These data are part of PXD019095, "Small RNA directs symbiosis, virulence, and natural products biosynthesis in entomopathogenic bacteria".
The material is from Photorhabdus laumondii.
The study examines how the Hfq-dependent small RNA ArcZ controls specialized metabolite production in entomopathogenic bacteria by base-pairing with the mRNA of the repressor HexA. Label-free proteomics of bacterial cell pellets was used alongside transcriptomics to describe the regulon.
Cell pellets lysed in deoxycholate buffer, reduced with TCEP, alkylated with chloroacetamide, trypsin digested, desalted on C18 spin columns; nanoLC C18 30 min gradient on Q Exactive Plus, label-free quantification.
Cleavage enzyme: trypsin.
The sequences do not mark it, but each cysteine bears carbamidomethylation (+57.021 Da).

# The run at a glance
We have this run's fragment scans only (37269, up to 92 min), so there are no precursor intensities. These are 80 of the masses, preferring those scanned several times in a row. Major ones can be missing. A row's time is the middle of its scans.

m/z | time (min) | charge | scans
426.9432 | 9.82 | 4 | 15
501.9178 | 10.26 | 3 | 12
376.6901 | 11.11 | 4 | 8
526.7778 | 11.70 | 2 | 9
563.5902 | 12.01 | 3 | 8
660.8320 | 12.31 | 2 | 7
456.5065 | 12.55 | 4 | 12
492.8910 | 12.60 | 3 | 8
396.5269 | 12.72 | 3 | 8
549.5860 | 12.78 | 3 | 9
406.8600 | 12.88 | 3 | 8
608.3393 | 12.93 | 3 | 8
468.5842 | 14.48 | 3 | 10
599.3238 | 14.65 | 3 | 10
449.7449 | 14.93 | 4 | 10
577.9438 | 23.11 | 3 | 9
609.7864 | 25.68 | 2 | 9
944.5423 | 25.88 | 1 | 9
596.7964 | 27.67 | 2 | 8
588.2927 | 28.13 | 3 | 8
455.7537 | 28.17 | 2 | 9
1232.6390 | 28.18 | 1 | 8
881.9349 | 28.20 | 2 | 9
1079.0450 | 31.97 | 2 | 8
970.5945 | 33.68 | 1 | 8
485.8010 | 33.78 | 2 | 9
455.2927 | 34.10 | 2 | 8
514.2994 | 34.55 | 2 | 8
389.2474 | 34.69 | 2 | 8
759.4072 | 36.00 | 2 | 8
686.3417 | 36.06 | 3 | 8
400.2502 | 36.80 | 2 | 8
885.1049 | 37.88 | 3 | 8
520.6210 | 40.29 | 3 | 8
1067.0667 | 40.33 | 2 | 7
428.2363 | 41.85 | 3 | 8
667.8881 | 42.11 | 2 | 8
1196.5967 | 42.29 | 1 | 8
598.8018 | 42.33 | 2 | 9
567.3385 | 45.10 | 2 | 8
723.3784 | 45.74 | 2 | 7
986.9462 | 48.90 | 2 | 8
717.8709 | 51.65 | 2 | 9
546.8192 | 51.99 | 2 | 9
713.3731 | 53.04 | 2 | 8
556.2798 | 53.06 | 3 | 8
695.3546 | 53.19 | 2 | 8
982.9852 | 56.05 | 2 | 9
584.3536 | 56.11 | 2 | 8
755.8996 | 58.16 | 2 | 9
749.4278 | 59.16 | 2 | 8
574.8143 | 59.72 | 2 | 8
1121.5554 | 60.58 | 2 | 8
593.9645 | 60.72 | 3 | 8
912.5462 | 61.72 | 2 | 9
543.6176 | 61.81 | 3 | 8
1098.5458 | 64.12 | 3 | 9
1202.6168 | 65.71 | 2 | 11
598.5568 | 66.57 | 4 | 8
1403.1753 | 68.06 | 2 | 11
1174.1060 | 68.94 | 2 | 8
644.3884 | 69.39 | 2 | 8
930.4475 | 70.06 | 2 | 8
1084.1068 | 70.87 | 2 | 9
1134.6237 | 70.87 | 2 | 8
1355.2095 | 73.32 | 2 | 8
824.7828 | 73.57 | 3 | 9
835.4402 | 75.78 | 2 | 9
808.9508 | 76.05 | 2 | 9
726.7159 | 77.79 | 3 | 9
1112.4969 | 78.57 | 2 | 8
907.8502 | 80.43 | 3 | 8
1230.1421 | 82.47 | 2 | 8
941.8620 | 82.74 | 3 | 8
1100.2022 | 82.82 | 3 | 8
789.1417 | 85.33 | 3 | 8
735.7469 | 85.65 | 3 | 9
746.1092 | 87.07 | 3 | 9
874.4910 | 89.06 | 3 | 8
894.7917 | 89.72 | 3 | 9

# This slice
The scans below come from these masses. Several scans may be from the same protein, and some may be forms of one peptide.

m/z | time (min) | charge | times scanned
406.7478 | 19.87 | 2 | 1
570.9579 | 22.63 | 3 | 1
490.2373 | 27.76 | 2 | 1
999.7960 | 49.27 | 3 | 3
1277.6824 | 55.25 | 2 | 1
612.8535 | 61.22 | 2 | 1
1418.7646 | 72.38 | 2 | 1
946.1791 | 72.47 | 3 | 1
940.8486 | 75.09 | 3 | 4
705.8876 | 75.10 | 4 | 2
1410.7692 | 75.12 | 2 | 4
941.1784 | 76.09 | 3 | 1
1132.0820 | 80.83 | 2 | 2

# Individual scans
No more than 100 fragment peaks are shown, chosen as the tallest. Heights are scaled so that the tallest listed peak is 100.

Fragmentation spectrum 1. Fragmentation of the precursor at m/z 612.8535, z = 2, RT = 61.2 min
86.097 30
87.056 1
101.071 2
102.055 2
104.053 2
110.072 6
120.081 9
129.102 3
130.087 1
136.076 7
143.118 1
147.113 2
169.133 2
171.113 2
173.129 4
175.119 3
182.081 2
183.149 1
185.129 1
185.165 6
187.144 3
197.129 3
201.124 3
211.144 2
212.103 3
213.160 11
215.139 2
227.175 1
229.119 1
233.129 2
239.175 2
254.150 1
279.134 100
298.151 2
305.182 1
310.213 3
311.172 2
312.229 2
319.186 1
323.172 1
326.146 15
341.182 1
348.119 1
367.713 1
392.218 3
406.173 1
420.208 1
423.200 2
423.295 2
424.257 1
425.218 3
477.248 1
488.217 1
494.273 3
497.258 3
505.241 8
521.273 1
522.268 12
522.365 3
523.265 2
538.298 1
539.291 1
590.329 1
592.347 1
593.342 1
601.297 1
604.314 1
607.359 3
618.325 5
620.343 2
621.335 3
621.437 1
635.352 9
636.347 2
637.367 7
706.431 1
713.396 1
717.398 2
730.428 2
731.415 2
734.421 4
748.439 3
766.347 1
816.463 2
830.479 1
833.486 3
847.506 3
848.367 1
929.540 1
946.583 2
Suggested sequence: LVVPNNPVIPY
Certainty: 99%
From: Isocitrate dehydrogenase [NADP] (GPY51_01380, A0A6L9JME1)
Identified fragments:
182.08	y1
279.13	y2
392.22	y3
213.16	b2
312.23	b3
637.37	b6
734.42	b7
833.49	b8
620.34	b6-NH3
717.40	b7-NH3
816.46	b8-NH3
929.54	b9-NH3
185.17	a2
706.43	a7
169.13	internal-VP-CO
183.15	internal-IP-CO
197.13	internal-VP
211.14	internal-IP
212.10	internal-PN
310.21	internal-PVI
311.17	internal-VPN
326.15	internal-PNN
423.20	internal-PNNP
424.26	internal-NPVI
425.22	internal-VPNN
522.27	internal-PNNPV
635.35	internal-PNNPVI
86.10	L/I immonium
87.06	N immonium
136.08	Y immonium
523.27	internal-PNNPV M+1
636.35	internal-PNNPVI M+1

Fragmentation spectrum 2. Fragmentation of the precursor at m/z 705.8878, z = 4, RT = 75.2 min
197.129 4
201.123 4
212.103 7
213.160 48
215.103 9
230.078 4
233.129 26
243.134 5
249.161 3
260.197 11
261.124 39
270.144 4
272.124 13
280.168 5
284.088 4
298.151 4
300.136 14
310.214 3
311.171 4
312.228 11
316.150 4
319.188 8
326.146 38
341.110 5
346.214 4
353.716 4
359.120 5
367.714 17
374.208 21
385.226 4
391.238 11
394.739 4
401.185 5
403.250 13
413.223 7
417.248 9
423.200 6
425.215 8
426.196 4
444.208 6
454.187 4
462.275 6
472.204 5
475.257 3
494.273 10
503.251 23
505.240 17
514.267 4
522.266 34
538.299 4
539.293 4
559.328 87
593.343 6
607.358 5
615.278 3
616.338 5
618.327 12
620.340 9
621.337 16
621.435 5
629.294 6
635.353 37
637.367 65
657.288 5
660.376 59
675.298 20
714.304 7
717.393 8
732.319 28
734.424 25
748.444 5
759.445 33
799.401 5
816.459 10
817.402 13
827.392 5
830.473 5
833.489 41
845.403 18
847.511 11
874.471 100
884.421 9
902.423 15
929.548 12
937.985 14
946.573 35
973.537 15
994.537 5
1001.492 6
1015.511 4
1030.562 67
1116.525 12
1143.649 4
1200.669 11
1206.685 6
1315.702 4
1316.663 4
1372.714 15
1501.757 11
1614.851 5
Against scan 1, this peptide measures about 1595.83 Da heavier. The peaks in common include scan 1's b2, b3, b6, b7 and b8.
Suggested sequence: LVVPNNPVIPYIEGDGIGVDVTPAMLK
Certainty: 99%
From: Isocitrate dehydrogenase [NADP] (GPY51_01380, A0A6L9JME1)
Identified fragments:
260.20	y2
391.24	y3
462.28	y4
559.33	y5
280.17	y5++
660.38	y6
759.45	y7
874.47	y8
973.54	y9
1030.56	y10
1143.65	y11
1200.67	y12
1315.70	y13
1372.71	y14
1501.76	y15
1614.85	y16
937.99	y18++
213.16	b2
312.23	b3
637.37	b6
734.42	b7
833.49	b8
946.57	b9
1206.69	b11
374.21	y3-NH3
620.34	b6-NH3
717.39	b7-NH3
816.46	b8-NH3
929.55	b9-NH3
197.13	internal-VP
201.12	internal-VT
212.10	internal-PN
215.10	internal-VD
230.08	internal-GDG
233.13	internal-PY-CO
243.13	internal-IE
261.12	internal-PY
270.14	internal-TPA
272.12	internal-GVD
300.14	internal-PAM
310.21	internal-PVI
311.17	internal-VPN
316.15	internal-DVT
326.15	internal-PNN
359.12	internal-EGDG
401.19	internal-TPAM
413.22	internal-PAML
423.20	internal-PNNP
425.22	internal-VPNN
503.25	internal-PYIE
522.27	internal-PNNPV
635.35	internal-PNNPVI
675.30	internal-PYIEGD

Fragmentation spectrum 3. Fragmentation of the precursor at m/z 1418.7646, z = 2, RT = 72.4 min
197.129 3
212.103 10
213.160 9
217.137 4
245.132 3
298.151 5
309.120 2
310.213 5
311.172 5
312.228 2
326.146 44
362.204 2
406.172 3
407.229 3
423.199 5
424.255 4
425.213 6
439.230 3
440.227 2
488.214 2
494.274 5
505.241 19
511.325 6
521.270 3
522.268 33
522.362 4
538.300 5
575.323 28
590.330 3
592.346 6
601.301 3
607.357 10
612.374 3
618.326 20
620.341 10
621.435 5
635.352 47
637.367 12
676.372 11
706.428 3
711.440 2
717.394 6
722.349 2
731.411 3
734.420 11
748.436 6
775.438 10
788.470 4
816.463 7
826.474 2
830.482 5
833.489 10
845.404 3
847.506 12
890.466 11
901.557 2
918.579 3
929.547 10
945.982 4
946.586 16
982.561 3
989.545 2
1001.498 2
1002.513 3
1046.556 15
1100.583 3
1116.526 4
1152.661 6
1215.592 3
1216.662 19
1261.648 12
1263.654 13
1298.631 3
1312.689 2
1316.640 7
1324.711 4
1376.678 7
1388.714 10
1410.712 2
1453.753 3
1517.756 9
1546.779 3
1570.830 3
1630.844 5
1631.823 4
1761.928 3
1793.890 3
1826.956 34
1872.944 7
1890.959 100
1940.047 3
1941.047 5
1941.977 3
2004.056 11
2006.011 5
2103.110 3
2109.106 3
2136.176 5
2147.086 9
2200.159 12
Against scan 2, this peptide measures about 15.99 Da heavier. Recurring here: that scan's b2, b3, b6, b7 and b8. Moved by the same mass: that scan's y3 to 407.23, y5 to 575.32, y6 to 676.37, y7 to 775.44, y8 to 890.47.
Suggested sequence: LVVPNNPVIPYIEGDGIGVDVTPAM[Oxidation]LK
Certainty: 99%
From: Isocitrate dehydrogenase [NADP] (GPY51_01380, A0A6L9JME1)
Identified fragments:
407.23	y3
575.32	y5
676.37	y6
775.44	y7
890.47	y8
1046.56	y10
1216.66	y12
1388.71	y14
1517.76	y15
1630.84	y16
1793.89	y17
1890.96	y18
945.98	y18++
2103.11	y20
2200.16	y21
1100.58	y21++
1312.69	y25++
213.16	b2
312.23	b3
637.37	b6
734.42	b7
833.49	b8
511.33	y5-CH4SO
612.37	y6-CH4SO
711.44	y7-CH4SO
826.47	y8-CH4SO
982.56	y10-CH4SO
1152.66	y12-CH4SO
1324.71	y14-CH4SO
1453.75	y15-CH4SO
1826.96	y18-CH4SO
1872.94	y18-H2O
1940.05	y19-CH4SO
2136.18	y21-CH4SO
620.34	b6-NH3
717.39	b7-NH3
816.46	b8-NH3
929.55	b9-NH3
706.43	a7
197.13	internal-VP
212.10	internal-PN
310.21	internal-PVI
311.17	internal-VPN
326.15	internal-PNN
423.20	internal-PNNP
424.26	internal-NPVI
425.21	internal-VPNN
522.27	internal-PNNPV
635.35	internal-PNNPVI
1631.82	y16 M+1
1941.05	y19-CH4SO M+1

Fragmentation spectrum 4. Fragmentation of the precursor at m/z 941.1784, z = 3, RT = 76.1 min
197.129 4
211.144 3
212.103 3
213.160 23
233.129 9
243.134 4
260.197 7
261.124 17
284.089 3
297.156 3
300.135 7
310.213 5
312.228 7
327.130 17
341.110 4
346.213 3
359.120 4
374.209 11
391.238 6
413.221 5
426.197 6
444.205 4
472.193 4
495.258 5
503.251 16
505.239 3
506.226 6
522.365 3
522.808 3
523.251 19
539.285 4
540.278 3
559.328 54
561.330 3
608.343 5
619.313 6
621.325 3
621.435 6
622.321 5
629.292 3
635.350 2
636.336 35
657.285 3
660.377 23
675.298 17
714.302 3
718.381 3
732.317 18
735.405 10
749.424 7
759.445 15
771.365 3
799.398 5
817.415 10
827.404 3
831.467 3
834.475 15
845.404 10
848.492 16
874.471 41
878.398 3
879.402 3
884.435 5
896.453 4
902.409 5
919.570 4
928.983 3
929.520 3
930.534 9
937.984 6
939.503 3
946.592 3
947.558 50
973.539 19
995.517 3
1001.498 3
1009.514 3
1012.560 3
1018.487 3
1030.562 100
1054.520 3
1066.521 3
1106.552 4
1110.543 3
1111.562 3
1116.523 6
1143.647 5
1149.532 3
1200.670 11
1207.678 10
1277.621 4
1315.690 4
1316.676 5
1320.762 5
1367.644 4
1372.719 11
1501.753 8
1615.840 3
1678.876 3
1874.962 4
Compared with scan 2, this peptide measures about 0.99 Da heavier. Recurring here: that scan's y9, y10, y11, y12, y13, y14, y15 and y18++. Moved by the same mass: scan 2's b7 to 735.41, b8 to 834.48, b9 to 947.56, b11 to 1207.68.
Suggested sequence: LVVPN[Deamidated]NPVIPYIEGDGIGVDVTPAMLK
Certainty: 65%
Not ruled out: LVVPNN[Deamidated]PVIPYIEGDGIGVDVTPAMLK (confidence 30%)
Positional isomers that this scan does not fully resolve.
From: Isocitrate dehydrogenase [NADP] (GPY51_01380, A0A6L9JME1)
Identified fragments (top candidate):
260.20	y2
391.24	y3
559.33	y5
660.38	y6
759.45	y7
874.47	y8
973.54	y9
1030.56	y10
1143.65	y11
1200.67	y12
1315.69	y13
1372.72	y14
1501.75	y15
1874.96	y18
937.98	y18++
213.16	b2
312.23	b3
735.41	b7
834.48	b8
947.56	b9
1207.68	b11
1320.76	b12
1678.88	b16
374.21	y3-NH3
1012.56	y10-H2O
928.98	y18-H2O++
621.33	b6-NH3
718.38	b7-NH3
930.53	b9-NH3
919.57	a9
197.13	internal-VP
211.14	internal-IP
212.10	internal-NP
233.13	internal-PY-CO
243.13	internal-IE
261.12	internal-PY
300.14	internal-PAM
310.21	internal-PVI
327.13	internal-PN[Deamidated]N
359.12	internal-EGDG
413.22	internal-PAML
426.20	internal-VPN[Deamidated]N
503.25	internal-PYIE
523.25	internal-PN[Deamidated]NPV
636.34	internal-PN[Deamidated]NPVI
675.30	internal-PYIEGD
1316.68	y13 M+1

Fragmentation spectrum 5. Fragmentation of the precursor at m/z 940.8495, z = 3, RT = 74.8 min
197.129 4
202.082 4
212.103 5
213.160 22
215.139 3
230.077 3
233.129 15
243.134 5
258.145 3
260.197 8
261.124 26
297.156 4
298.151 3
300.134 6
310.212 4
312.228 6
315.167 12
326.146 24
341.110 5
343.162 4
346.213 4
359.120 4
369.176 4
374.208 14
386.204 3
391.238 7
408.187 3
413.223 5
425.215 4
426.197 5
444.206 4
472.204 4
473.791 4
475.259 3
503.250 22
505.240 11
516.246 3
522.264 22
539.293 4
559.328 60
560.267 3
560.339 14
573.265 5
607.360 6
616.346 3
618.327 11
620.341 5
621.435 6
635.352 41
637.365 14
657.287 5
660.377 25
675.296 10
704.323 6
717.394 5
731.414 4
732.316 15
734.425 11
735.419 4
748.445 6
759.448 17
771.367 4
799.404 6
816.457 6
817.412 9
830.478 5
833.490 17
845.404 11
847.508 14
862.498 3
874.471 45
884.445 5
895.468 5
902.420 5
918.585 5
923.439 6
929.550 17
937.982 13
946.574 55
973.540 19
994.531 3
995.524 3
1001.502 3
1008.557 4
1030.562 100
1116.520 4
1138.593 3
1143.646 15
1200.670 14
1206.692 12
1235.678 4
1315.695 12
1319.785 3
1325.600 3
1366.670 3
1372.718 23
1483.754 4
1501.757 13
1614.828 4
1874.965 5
Same neutral mass as scan 2, at another charge and at about the same time. Recurring here: that scan's y9, y10, y11, y12, y13, y14, y15 and y18++.
Suggested sequence: LVVPNNPVIPYIEGDGIGVDVTPAMLK
Certainty: 99%
From: Isocitrate dehydrogenase [NADP] (GPY51_01380, A0A6L9JME1)
Identified fragments:
260.20	y2
391.24	y3
559.33	y5
660.38	y6
759.45	y7
874.47	y8
973.54	y9
1030.56	y10
1143.65	y11
1200.67	y12
1315.70	y13
1372.72	y14
1501.76	y15
1874.97	y18
937.98	y18++
994.53	y19++
213.16	b2
312.23	b3
637.37	b6
734.43	b7
833.49	b8
946.57	b9
1206.69	b11
1319.79	b12
374.21	y3-NH3
1483.75	y15-H2O
620.34	b6-NH3
717.39	b7-NH3
816.46	b8-NH3
929.55	b9-NH3
918.59	a9
197.13	internal-VP
212.10	internal-PN
215.14	internal-IE-CO
230.08	internal-GDG
233.13	internal-PY-CO
243.13	internal-IE
261.12	internal-PY
300.13	internal-PAM
310.21	internal-PVI
326.15	internal-PNN
343.16	internal-GDGI
359.12	internal-EGDG
413.22	internal-PAML
425.22	internal-VPNN
503.25	internal-PYIE
522.26	internal-PNNPV
560.27	internal-PYIEG
635.35	internal-PNNPVI
675.30	internal-PYIEGD
560.34	y5 M+1
735.42	b7 M+1

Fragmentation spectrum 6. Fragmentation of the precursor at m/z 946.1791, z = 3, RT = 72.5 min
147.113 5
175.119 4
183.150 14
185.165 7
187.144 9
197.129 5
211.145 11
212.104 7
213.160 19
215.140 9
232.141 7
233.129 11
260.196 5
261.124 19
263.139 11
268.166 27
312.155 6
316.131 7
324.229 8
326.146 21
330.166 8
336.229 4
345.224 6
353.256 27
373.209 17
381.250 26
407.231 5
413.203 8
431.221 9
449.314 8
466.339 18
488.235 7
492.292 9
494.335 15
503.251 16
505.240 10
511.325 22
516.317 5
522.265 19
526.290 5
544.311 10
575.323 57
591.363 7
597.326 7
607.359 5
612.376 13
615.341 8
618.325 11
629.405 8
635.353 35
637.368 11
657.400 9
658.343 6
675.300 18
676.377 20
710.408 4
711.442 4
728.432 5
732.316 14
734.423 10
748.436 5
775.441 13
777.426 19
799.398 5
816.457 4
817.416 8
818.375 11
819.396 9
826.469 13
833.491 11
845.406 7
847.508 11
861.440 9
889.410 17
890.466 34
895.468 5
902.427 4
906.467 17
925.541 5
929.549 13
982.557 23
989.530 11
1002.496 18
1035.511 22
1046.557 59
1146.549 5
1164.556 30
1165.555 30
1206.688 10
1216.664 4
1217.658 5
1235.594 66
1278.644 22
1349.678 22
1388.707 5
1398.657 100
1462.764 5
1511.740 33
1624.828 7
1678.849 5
The same neutral mass as scan 3, in a different charge state and at about the same time. Shared peaks include that scan's y3, y5, y6, y7, y8, y10, y12 and y14.
Suggested sequence: LVVPNNPVIPYIEGDGIGVDVTPAM[Oxidation]LK
Certainty: 99%
From: Isocitrate dehydrogenase [NADP] (GPY51_01380, A0A6L9JME1)
Identified fragments:
147.11	y1
260.20	y2
407.23	y3
575.32	y5
676.38	y6
775.44	y7
890.47	y8
989.53	y9
1046.56	y10
1216.66	y12
1388.71	y14
213.16	b2
637.37	b6
734.42	b7
833.49	b8
1206.69	b11
511.33	y5-CH4SO
612.38	y6-CH4SO
711.44	y7-CH4SO
826.47	y8-CH4SO
925.54	y9-CH4SO
982.56	y10-CH4SO
816.46	b8-NH3
929.55	b9-NH3
185.17	a2
316.13	internal-PAM[Oxidation]
326.15	internal-PNN
413.20	internal-DVTP
503.25	internal-PYIE
522.27	internal-PNNPV
635.35	internal-PNNPVI
675.30	internal-PYIEGD
1217.66	y12 M+1
Probable co-eluting peptide: LGPLLYAEEEGEVFLGR (2+, m/z 946.49): y1 175.12, y2 232.14, b3 268.17, y3 345.22, b4 381.25, y4 492.29, b5 494.34, y5 591.36, b6 657.40, b7 728.43, y7 777.43, y8 906.47, y9 1035.51, y10 1164.56, y11 1235.59, y12 1398.66, y13 1511.74, y14 1624.83

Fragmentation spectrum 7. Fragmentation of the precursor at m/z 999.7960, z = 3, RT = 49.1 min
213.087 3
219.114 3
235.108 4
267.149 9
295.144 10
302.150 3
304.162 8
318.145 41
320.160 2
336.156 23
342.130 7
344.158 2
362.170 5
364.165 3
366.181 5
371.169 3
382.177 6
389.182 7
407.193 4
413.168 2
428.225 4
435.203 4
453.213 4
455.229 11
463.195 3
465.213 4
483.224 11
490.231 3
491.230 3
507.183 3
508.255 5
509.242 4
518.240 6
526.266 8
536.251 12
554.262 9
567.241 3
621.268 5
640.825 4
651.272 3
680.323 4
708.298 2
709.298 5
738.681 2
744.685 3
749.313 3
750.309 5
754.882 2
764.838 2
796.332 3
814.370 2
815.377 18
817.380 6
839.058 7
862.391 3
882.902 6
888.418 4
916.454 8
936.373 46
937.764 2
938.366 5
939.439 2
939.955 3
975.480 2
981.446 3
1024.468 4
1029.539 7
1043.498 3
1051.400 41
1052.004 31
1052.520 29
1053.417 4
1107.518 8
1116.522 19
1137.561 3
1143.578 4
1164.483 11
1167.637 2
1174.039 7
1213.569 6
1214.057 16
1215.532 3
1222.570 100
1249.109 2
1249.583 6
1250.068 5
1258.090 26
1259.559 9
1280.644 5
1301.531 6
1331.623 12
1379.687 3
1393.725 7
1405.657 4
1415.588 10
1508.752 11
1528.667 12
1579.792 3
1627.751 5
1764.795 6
Suggested sequence: unidentified

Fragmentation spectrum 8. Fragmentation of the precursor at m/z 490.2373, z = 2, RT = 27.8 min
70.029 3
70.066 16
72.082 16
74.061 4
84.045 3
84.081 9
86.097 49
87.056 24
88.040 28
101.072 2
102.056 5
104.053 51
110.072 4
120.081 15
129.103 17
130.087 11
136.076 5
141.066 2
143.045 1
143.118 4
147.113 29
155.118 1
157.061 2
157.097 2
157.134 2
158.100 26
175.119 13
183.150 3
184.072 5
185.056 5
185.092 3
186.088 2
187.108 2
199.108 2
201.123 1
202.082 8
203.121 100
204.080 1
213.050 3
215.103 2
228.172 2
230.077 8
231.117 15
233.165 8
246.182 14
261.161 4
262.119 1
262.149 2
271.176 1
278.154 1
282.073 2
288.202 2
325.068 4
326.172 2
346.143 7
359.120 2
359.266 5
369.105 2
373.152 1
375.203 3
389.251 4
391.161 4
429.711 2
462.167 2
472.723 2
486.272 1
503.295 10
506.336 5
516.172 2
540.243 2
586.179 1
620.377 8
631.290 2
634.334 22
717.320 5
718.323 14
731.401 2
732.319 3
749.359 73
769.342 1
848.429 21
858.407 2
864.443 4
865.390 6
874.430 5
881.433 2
Suggested sequence: MVDMNTLR
Certainty: 99%
From: Succinate dehydrogenase iron-sulfur subunit (GPY51_18460, A0A6L9JNA0)
Identified fragments:
175.12	y1
288.20	y2
389.25	y3
503.30	y4
634.33	y5
749.36	y6
848.43	y7
231.12	b2
346.14	b3
271.18	y2-NH3
486.27	y4-NH3
203.12	a2
187.11	internal-VD-CO
215.10	internal-VD
462.17	internal-DMNT
72.08	V immonium
74.06	T immonium
86.10	L/I immonium
87.06	N immonium
88.04	D immonium
104.05	M immonium
Probable co-eluting peptide: NDENFLVK (2+, m/z 489.75): y1 147.11, b2 230.08, y2 246.18, b3 359.12, y3 359.27, y4 506.34, y5 620.38, y7 864.44

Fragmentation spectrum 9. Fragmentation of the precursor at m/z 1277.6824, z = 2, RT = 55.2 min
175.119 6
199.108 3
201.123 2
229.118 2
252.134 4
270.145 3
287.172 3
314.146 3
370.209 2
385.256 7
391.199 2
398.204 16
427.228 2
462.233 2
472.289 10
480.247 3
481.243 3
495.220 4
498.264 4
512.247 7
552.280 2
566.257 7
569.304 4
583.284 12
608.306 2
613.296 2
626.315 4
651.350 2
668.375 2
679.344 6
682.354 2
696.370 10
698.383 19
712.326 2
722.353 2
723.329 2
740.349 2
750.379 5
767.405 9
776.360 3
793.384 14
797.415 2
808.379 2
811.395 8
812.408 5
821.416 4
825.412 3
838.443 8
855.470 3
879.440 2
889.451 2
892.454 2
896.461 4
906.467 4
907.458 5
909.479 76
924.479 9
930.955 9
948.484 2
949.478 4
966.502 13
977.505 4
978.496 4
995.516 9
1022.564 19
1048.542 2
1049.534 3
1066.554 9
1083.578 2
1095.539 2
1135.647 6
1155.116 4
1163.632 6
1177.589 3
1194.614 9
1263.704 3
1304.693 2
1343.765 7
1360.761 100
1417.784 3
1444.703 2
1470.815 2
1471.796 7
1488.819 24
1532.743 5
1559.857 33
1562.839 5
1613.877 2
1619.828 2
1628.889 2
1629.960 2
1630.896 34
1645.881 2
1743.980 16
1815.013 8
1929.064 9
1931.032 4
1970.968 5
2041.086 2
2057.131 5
Suggested sequence: EVPTAQNALAAQPQLLPNPESPIR
Certainty: 99%
From: DUF4879 domain-containing protein (GPY51_06765, A0A6L9JQ71)
Identified fragments:
175.12	y1
385.26	y3
472.29	y4
698.38	y6
909.48	y8
1022.56	y9
1135.65	y10
1263.70	y11
1360.76	y12
1488.82	y13
1559.86	y14
1630.90	y15
1743.98	y16
1815.01	y17
1929.06	y18
2057.13	y19
1163.63	y22++
229.12	b2
626.32	b6
811.40	b8
924.48	b9
995.52	b10
1066.55	b11
1194.61	b12
1645.88	b16
892.45	y8-NH3
1470.82	y13-H2O
1471.80	y13-NH3
1613.88	y15-NH3
1155.12	y22-NH3++
480.25	b5-H2O
608.31	b6-H2O
722.35	b7-H2O
723.33	b7-NH3
793.38	b8-H2O
906.47	b9-H2O
907.46	b9-NH3
977.51	b10-H2O
978.50	b10-NH3
1048.54	b11-H2O
1049.53	b11-NH3
1177.59	b12-NH3
201.12	a2
199.11	internal-PT
252.13	internal-PTA-H2O
270.15	internal-PTA
314.15	internal-AQN
370.21	internal-NALA
398.20	internal-PTAQ
427.23	internal-QNAL
512.25	internal-PTAQN
583.28	internal-PTAQNA
812.41	b8 M+1

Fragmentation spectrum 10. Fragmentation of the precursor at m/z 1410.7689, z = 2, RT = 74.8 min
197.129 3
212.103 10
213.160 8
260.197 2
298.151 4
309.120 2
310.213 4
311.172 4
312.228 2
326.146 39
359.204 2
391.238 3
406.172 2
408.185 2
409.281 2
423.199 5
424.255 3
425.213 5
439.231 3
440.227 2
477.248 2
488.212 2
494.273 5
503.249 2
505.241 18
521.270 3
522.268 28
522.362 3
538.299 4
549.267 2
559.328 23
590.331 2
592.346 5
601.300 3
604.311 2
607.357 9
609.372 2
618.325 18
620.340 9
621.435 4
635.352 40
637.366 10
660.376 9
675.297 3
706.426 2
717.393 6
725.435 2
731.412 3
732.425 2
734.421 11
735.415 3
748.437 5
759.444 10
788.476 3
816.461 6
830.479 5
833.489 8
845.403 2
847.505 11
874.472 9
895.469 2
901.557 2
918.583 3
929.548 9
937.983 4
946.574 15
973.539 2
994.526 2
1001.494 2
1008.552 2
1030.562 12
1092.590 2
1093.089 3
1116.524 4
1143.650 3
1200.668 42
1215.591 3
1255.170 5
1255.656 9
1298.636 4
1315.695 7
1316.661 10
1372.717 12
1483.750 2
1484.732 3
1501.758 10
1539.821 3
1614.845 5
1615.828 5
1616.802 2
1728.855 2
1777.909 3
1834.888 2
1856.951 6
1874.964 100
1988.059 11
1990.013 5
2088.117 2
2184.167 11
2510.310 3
Same neutral mass as scan 2, at another charge and at about the same time. Recurring here: scan 2's y10, y11, y12, y13, y14, y15, y16 and y18++.
Suggested sequence: LVVPNNPVIPYIEGDGIGVDVTPAMLK
Certainty: 99%
From: Isocitrate dehydrogenase [NADP] (GPY51_01380, A0A6L9JME1)
Identified fragments:
260.20	y2
391.24	y3
559.33	y5
660.38	y6
759.44	y7
874.47	y8
973.54	y9
1030.56	y10
1143.65	y11
1200.67	y12
1315.70	y13
1372.72	y14
1501.76	y15
1614.85	y16
1777.91	y17
1874.96	y18
937.98	y18++
1988.06	y19
994.53	y19++
2184.17	y21
1092.59	y21++
213.16	b2
312.23	b3
409.28	b4
637.37	b6
734.42	b7
833.49	b8
946.57	b9
1483.75	y15-H2O
1484.73	y15-NH3
1856.95	y18-H2O
620.34	b6-NH3
717.39	b7-NH3
816.46	b8-NH3
929.55	b9-NH3
609.37	a6
706.43	a7
918.58	a9
197.13	internal-VP
212.10	internal-PN
310.21	internal-PVI
311.17	internal-VPN
326.15	internal-PNN
423.20	internal-PNNP
424.26	internal-NPVI
425.21	internal-VPNN
503.25	internal-PYIE
522.27	internal-PNNPV
635.35	internal-PNNPVI
675.30	internal-PYIEGD
735.42	b7 M+1
1093.09	y21++ M+1
1615.83	y16 M+1

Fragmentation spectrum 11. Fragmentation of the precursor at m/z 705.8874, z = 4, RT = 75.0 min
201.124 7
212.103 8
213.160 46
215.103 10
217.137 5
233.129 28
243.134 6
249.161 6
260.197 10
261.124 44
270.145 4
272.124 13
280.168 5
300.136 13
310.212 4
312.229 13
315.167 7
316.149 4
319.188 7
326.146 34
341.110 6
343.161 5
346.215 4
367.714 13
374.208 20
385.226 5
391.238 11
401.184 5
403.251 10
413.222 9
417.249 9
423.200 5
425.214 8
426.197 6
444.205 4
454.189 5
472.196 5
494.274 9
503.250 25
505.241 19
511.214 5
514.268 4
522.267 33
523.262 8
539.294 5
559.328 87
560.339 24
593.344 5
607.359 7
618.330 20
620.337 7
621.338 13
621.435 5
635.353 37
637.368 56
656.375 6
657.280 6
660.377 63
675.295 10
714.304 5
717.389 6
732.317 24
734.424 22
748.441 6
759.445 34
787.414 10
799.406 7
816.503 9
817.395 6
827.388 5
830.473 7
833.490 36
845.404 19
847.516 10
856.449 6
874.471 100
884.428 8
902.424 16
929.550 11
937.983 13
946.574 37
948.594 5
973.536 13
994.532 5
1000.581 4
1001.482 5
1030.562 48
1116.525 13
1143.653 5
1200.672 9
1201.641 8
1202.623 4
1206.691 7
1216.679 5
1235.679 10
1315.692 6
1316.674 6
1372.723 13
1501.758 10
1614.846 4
The same precursor as scan 2 and at about the same time. Recurring here: scan 2's y10, y11, y12, y13, y14, y15, y16 and y18++.
Suggested sequence: LVVPNNPVIPYIEGDGIGVDVTPAMLK
Certainty: 99%
From: Isocitrate dehydrogenase [NADP] (GPY51_01380, A0A6L9JME1)
Identified fragments:
260.20	y2
391.24	y3
559.33	y5
280.17	y5++
660.38	y6
759.45	y7
874.47	y8
973.54	y9
1030.56	y10
1143.65	y11
1200.67	y12
1315.69	y13
1372.72	y14
1501.76	y15
1614.85	y16
937.98	y18++
994.53	y19++
213.16	b2
312.23	b3
637.37	b6
734.42	b7
833.49	b8
946.57	b9
1206.69	b11
374.21	y3-NH3
799.41	y16-NH3++
620.34	b6-NH3
717.39	b7-NH3
929.55	b9-NH3
201.12	internal-VT
212.10	internal-PN
215.10	internal-VD
233.13	internal-PY-CO
243.13	internal-IE
261.12	internal-PY
270.15	internal-TPA
272.12	internal-GVD
300.14	internal-PAM
310.21	internal-PVI
316.15	internal-DVT
326.15	internal-PNN
343.16	internal-GDGI
401.18	internal-TPAM
413.22	internal-PAML
423.20	internal-PNNP
425.21	internal-VPNN
503.25	internal-PYIE
522.27	internal-PNNPV
635.35	internal-PNNPVI
675.30	internal-PYIEGD
523.26	internal-PNNPV M+1
560.34	y5 M+1
1316.67	y13 M+1

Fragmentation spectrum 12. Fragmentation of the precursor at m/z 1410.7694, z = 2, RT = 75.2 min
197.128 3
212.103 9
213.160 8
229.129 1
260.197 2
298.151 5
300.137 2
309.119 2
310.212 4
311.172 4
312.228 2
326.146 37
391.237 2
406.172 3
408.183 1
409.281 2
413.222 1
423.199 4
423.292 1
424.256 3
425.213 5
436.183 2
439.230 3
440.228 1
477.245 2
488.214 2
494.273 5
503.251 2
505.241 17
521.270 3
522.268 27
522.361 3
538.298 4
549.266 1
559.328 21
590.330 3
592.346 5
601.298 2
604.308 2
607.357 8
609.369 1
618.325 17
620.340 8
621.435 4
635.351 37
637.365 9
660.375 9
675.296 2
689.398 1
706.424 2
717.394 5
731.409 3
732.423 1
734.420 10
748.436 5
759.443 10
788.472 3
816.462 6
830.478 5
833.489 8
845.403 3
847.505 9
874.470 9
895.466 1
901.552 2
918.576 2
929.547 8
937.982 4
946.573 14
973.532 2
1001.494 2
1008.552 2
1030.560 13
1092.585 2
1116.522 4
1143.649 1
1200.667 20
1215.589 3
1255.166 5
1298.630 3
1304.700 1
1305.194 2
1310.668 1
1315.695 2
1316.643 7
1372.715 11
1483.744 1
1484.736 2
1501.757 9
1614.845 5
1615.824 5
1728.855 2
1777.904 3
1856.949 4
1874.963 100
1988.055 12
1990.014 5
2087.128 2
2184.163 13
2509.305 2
Same precursor as scan 10 and at about the same time. Recurring here: that scan's y15, y16, y17, y18, y18++, y19, y21 and y21++.
Suggested sequence: LVVPNNPVIPYIEGDGIGVDVTPAMLK
Certainty: 99%
From: Isocitrate dehydrogenase [NADP] (GPY51_01380, A0A6L9JME1)
Identified fragments:
260.20	y2
391.24	y3
559.33	y5
660.38	y6
759.44	y7
874.47	y8
973.53	y9
1030.56	y10
1143.65	y11
1200.67	y12
1315.70	y13
1372.72	y14
1501.76	y15
1614.85	y16
1777.90	y17
1874.96	y18
937.98	y18++
1988.06	y19
2087.13	y20
2184.16	y21
1092.59	y21++
2509.31	y24
1255.17	y24++
1304.70	y25++
213.16	b2
312.23	b3
409.28	b4
637.37	b6
734.42	b7
833.49	b8
946.57	b9
1483.74	y15-H2O
1484.74	y15-NH3
1856.95	y18-H2O
620.34	b6-NH3
717.39	b7-NH3
816.46	b8-NH3
929.55	b9-NH3
609.37	a6
706.42	a7
918.58	a9
197.13	internal-VP
212.10	internal-PN
300.14	internal-PAM
310.21	internal-PVI
311.17	internal-VPN
326.15	internal-PNN
413.22	internal-PAML
423.20	internal-PNNP
424.26	internal-NPVI
425.21	internal-VPNN
503.25	internal-PYIE
522.27	internal-PNNPV
635.35	internal-PNNPVI
675.30	internal-PYIEGD
1305.19	y25++ M+1
1615.82	y16 M+1

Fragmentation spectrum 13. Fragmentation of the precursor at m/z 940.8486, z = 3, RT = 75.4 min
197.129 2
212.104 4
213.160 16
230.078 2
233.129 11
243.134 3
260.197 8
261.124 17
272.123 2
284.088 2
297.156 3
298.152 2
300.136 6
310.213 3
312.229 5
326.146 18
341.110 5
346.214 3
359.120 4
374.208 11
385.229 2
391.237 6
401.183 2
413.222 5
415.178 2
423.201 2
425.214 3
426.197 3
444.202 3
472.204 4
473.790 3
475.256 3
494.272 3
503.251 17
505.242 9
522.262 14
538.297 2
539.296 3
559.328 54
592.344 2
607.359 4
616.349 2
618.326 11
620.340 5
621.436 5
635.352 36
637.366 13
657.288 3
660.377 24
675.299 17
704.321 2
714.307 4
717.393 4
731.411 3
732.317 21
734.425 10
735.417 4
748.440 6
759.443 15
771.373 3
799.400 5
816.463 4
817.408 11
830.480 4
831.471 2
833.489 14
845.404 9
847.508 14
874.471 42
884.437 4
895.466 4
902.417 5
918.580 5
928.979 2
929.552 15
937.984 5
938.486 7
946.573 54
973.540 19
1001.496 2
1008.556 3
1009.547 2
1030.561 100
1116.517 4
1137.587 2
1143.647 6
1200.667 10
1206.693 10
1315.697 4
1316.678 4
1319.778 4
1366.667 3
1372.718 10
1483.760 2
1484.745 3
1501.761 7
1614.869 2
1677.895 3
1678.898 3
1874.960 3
The same neutral mass as scan 12, at another charge and at about the same time. The peaks in common include that scan's y10, y11, y12, y13, y14, y15, y18 and y18++.
Suggested sequence: LVVPNNPVIPYIEGDGIGVDVTPAMLK
Certainty: 99%
From: Isocitrate dehydrogenase [NADP] (GPY51_01380, A0A6L9JME1)
Identified fragments:
260.20	y2
391.24	y3
559.33	y5
660.38	y6
759.44	y7
874.47	y8
973.54	y9
1030.56	y10
1143.65	y11
1200.67	y12
1315.70	y13
1372.72	y14
1501.76	y15
1874.96	y18
937.98	y18++
213.16	b2
312.23	b3
637.37	b6
734.43	b7
833.49	b8
946.57	b9
1206.69	b11
1319.78	b12
1677.90	b16
374.21	y3-NH3
1483.76	y15-H2O
1484.75	y15-NH3
928.98	y18-H2O++
620.34	b6-NH3
717.39	b7-NH3
816.46	b8-NH3
929.55	b9-NH3
918.58	a9
197.13	internal-VP
212.10	internal-PN
230.08	internal-GDG
233.13	internal-PY-CO
243.13	internal-IE
261.12	internal-PY
272.12	internal-GVD
300.14	internal-PAM
310.21	internal-PVI
326.15	internal-PNN
359.12	internal-EGDG
401.18	internal-TPAM
413.22	internal-PAML
415.18	internal-IEGD
423.20	internal-PNNP
425.21	internal-VPNN
503.25	internal-PYIE
522.26	internal-PNNPV
635.35	internal-PNNPVI
675.30	internal-PYIEGD
735.42	b7 M+1
938.49	y18++ M+1
1678.90	b16 M+1

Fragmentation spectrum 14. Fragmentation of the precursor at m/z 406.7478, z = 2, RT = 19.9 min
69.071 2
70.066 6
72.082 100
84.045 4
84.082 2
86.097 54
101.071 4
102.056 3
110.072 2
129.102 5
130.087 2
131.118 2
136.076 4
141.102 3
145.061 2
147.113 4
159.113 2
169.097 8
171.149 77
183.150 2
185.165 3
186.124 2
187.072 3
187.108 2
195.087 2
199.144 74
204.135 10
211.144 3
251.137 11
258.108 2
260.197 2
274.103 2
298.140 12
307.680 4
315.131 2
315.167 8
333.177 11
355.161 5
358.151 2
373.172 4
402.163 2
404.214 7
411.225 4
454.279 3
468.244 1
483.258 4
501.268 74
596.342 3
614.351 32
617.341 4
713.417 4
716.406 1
Suggested sequence: VVIPAEGK
Certainty: 99%
From: Isocitrate dehydrogenase [NADP] (GPY51_01380, A0A6L9JME1)
Identified fragments:
147.11	y1
204.14	y2
333.18	y3
404.21	y4
501.27	y5
251.14	y5++
614.35	y6
307.68	y6++
713.42	y7
199.14	b2
129.10	y1-H2O
130.09	y1-NH3
186.12	y2-H2O
187.11	y2-NH3
315.17	y3-H2O
483.26	y5-H2O
596.34	y6-H2O
171.15	a2
141.10	internal-PA-CO
169.10	internal-PA
183.15	internal-IP-CO
187.07	internal-EG
211.14	internal-IP
258.11	internal-AEG
298.14	internal-PAE
355.16	internal-PAEG
411.23	internal-IPAE
70.07	P immonium
72.08	V immonium
84.05	E-H2O immonium
84.08	K-NH3 immonium
86.10	L/I immonium
102.06	E immonium
Probable co-eluting peptide: VSGEQVYGHLK (3+, m/z 406.22): y2 260.20, b4 373.17, y4 454.28, y5 617.34, y6 716.41

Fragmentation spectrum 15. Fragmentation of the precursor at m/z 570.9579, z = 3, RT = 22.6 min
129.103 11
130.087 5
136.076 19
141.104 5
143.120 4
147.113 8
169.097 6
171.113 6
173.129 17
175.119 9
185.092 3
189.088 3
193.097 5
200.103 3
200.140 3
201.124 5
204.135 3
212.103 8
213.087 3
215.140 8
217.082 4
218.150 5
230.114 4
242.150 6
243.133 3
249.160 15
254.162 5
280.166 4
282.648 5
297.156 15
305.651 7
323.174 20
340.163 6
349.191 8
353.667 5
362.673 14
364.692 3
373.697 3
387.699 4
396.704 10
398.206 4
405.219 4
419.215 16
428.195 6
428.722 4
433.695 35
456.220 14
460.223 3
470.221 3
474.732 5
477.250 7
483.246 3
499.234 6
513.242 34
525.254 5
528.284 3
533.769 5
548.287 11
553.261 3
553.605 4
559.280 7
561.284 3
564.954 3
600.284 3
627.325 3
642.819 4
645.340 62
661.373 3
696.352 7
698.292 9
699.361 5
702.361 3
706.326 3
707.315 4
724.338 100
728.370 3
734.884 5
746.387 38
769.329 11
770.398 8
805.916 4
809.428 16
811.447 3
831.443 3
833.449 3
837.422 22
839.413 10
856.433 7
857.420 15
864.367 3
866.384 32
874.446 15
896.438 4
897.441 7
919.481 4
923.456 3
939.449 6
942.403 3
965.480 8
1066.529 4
Suggested sequence: RPSDGPNIQTPAQMAK
Certainty: 99%
From: Succinate dehydrogenase iron-sulfur subunit (GPY51_18460, A0A6L9JNA0)
Identified fragments:
147.11	y1
218.15	y2
349.19	y3
477.25	y4
548.29	y5
645.34	y6
323.17	y6++
746.39	y7
373.70	y7++
874.45	y8
254.16	b2
456.22	b4
513.24	b5
305.65	b6++
724.34	b7
362.67	b7++
837.42	b8
419.22	b8++
965.48	b9
483.25	b9++
1066.53	b10
533.77	b10++
129.10	y1-H2O
130.09	y1-NH3
200.14	y2-H2O
201.12	y2-NH3
460.22	y4-NH3
728.37	y7-H2O
364.69	y7-H2O++
856.43	y8-H2O
857.42	y8-NH3
428.72	y8-H2O++
706.33	b7-H2O
707.32	b7-NH3
353.67	b7-H2O++
474.73	b9-NH3++
525.25	b10-NH3++
696.35	a7
809.43	a8
564.95	precursor-H2O+++
141.10	internal-PA-CO
169.10	internal-PA
185.09	internal-PS
200.10	internal-AQ
212.10	internal-PN
230.11	internal-QT
242.15	internal-IQ
297.16	internal-PAQ
398.21	internal-QTPA
428.20	internal-PAQM
499.23	internal-PAQMA

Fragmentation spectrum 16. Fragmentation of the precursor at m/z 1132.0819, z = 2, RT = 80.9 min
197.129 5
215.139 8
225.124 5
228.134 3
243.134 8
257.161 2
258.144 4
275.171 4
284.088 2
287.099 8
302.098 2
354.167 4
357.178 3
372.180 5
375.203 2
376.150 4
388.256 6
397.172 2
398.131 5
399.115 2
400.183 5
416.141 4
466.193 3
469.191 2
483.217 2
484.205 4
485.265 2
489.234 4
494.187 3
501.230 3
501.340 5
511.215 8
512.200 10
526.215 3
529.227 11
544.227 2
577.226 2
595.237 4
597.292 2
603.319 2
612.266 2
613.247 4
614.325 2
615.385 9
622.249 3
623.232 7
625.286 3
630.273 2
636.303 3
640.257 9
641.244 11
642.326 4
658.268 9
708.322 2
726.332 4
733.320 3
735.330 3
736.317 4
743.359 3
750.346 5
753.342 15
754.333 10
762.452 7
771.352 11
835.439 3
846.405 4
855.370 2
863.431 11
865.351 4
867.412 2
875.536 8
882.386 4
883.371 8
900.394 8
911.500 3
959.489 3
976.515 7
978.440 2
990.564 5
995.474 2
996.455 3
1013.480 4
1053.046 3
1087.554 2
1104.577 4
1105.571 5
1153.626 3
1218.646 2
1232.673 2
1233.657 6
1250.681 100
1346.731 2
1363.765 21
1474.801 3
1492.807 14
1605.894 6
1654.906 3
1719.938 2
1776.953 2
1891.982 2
Suggested sequence: none found

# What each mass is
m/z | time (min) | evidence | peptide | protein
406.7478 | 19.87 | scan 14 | VVIPAEGK | Isocitrate dehydrogenase [NADP] (A0A6L9JME1)
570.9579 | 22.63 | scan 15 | RPSDGPNIQTPAQMAK | Succinate dehydrogenase iron-sulfur subunit (A0A6L9JNA0)
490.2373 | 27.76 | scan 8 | MVDMNTLR | Succinate dehydrogenase iron-sulfur subunit (A0A6L9JNA0)
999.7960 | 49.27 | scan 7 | not assigned | -
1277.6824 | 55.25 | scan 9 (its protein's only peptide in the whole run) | EVPTAQNALAAQPQLLPNPESPIR | DUF4879 domain-containing protein (A0A6L9JQ71) (rests on one peptide)
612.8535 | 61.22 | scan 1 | LVVPNNPVIPY | Isocitrate dehydrogenase [NADP] (A0A6L9JME1)
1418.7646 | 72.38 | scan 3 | LVVPNNPVIPYIEGDGIGVDVTPAM[Oxidation]LK | Isocitrate dehydrogenase [NADP] (A0A6L9JME1)
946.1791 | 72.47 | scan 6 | LVVPNNPVIPYIEGDGIGVDVTPAM[Oxidation]LK | Isocitrate dehydrogenase [NADP] (A0A6L9JME1)
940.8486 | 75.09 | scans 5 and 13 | LVVPNNPVIPYIEGDGIGVDVTPAMLK | Isocitrate dehydrogenase [NADP] (A0A6L9JME1)
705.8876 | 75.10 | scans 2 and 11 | LVVPNNPVIPYIEGDGIGVDVTPAMLK | Isocitrate dehydrogenase [NADP] (A0A6L9JME1)
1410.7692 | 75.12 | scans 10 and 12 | LVVPNNPVIPYIEGDGIGVDVTPAMLK | Isocitrate dehydrogenase [NADP] (A0A6L9JME1)
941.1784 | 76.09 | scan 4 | LVVPN[Deamidated]NPVIPYIEGDGIGVDVTPAMLK (site uncertain) | Isocitrate dehydrogenase [NADP] (A0A6L9JME1)
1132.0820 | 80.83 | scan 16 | not assigned | -

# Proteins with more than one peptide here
- Scans 1, 2, 3, 4, 5, 6, 10, 11, 12, 13 and 14: 3 peptides of Isocitrate dehydrogenase [NADP] (GPY51_01380, A0A6L9JME1). These scans cover residues 5-12 and 22-48 of its 417 residues.
- Scans 8 and 15: 2 peptides of Succinate dehydrogenase iron-sulfur subunit (GPY51_18460, A0A6L9JNA0). These scans cover residues 1-8 and 127-142 of its 244 residues.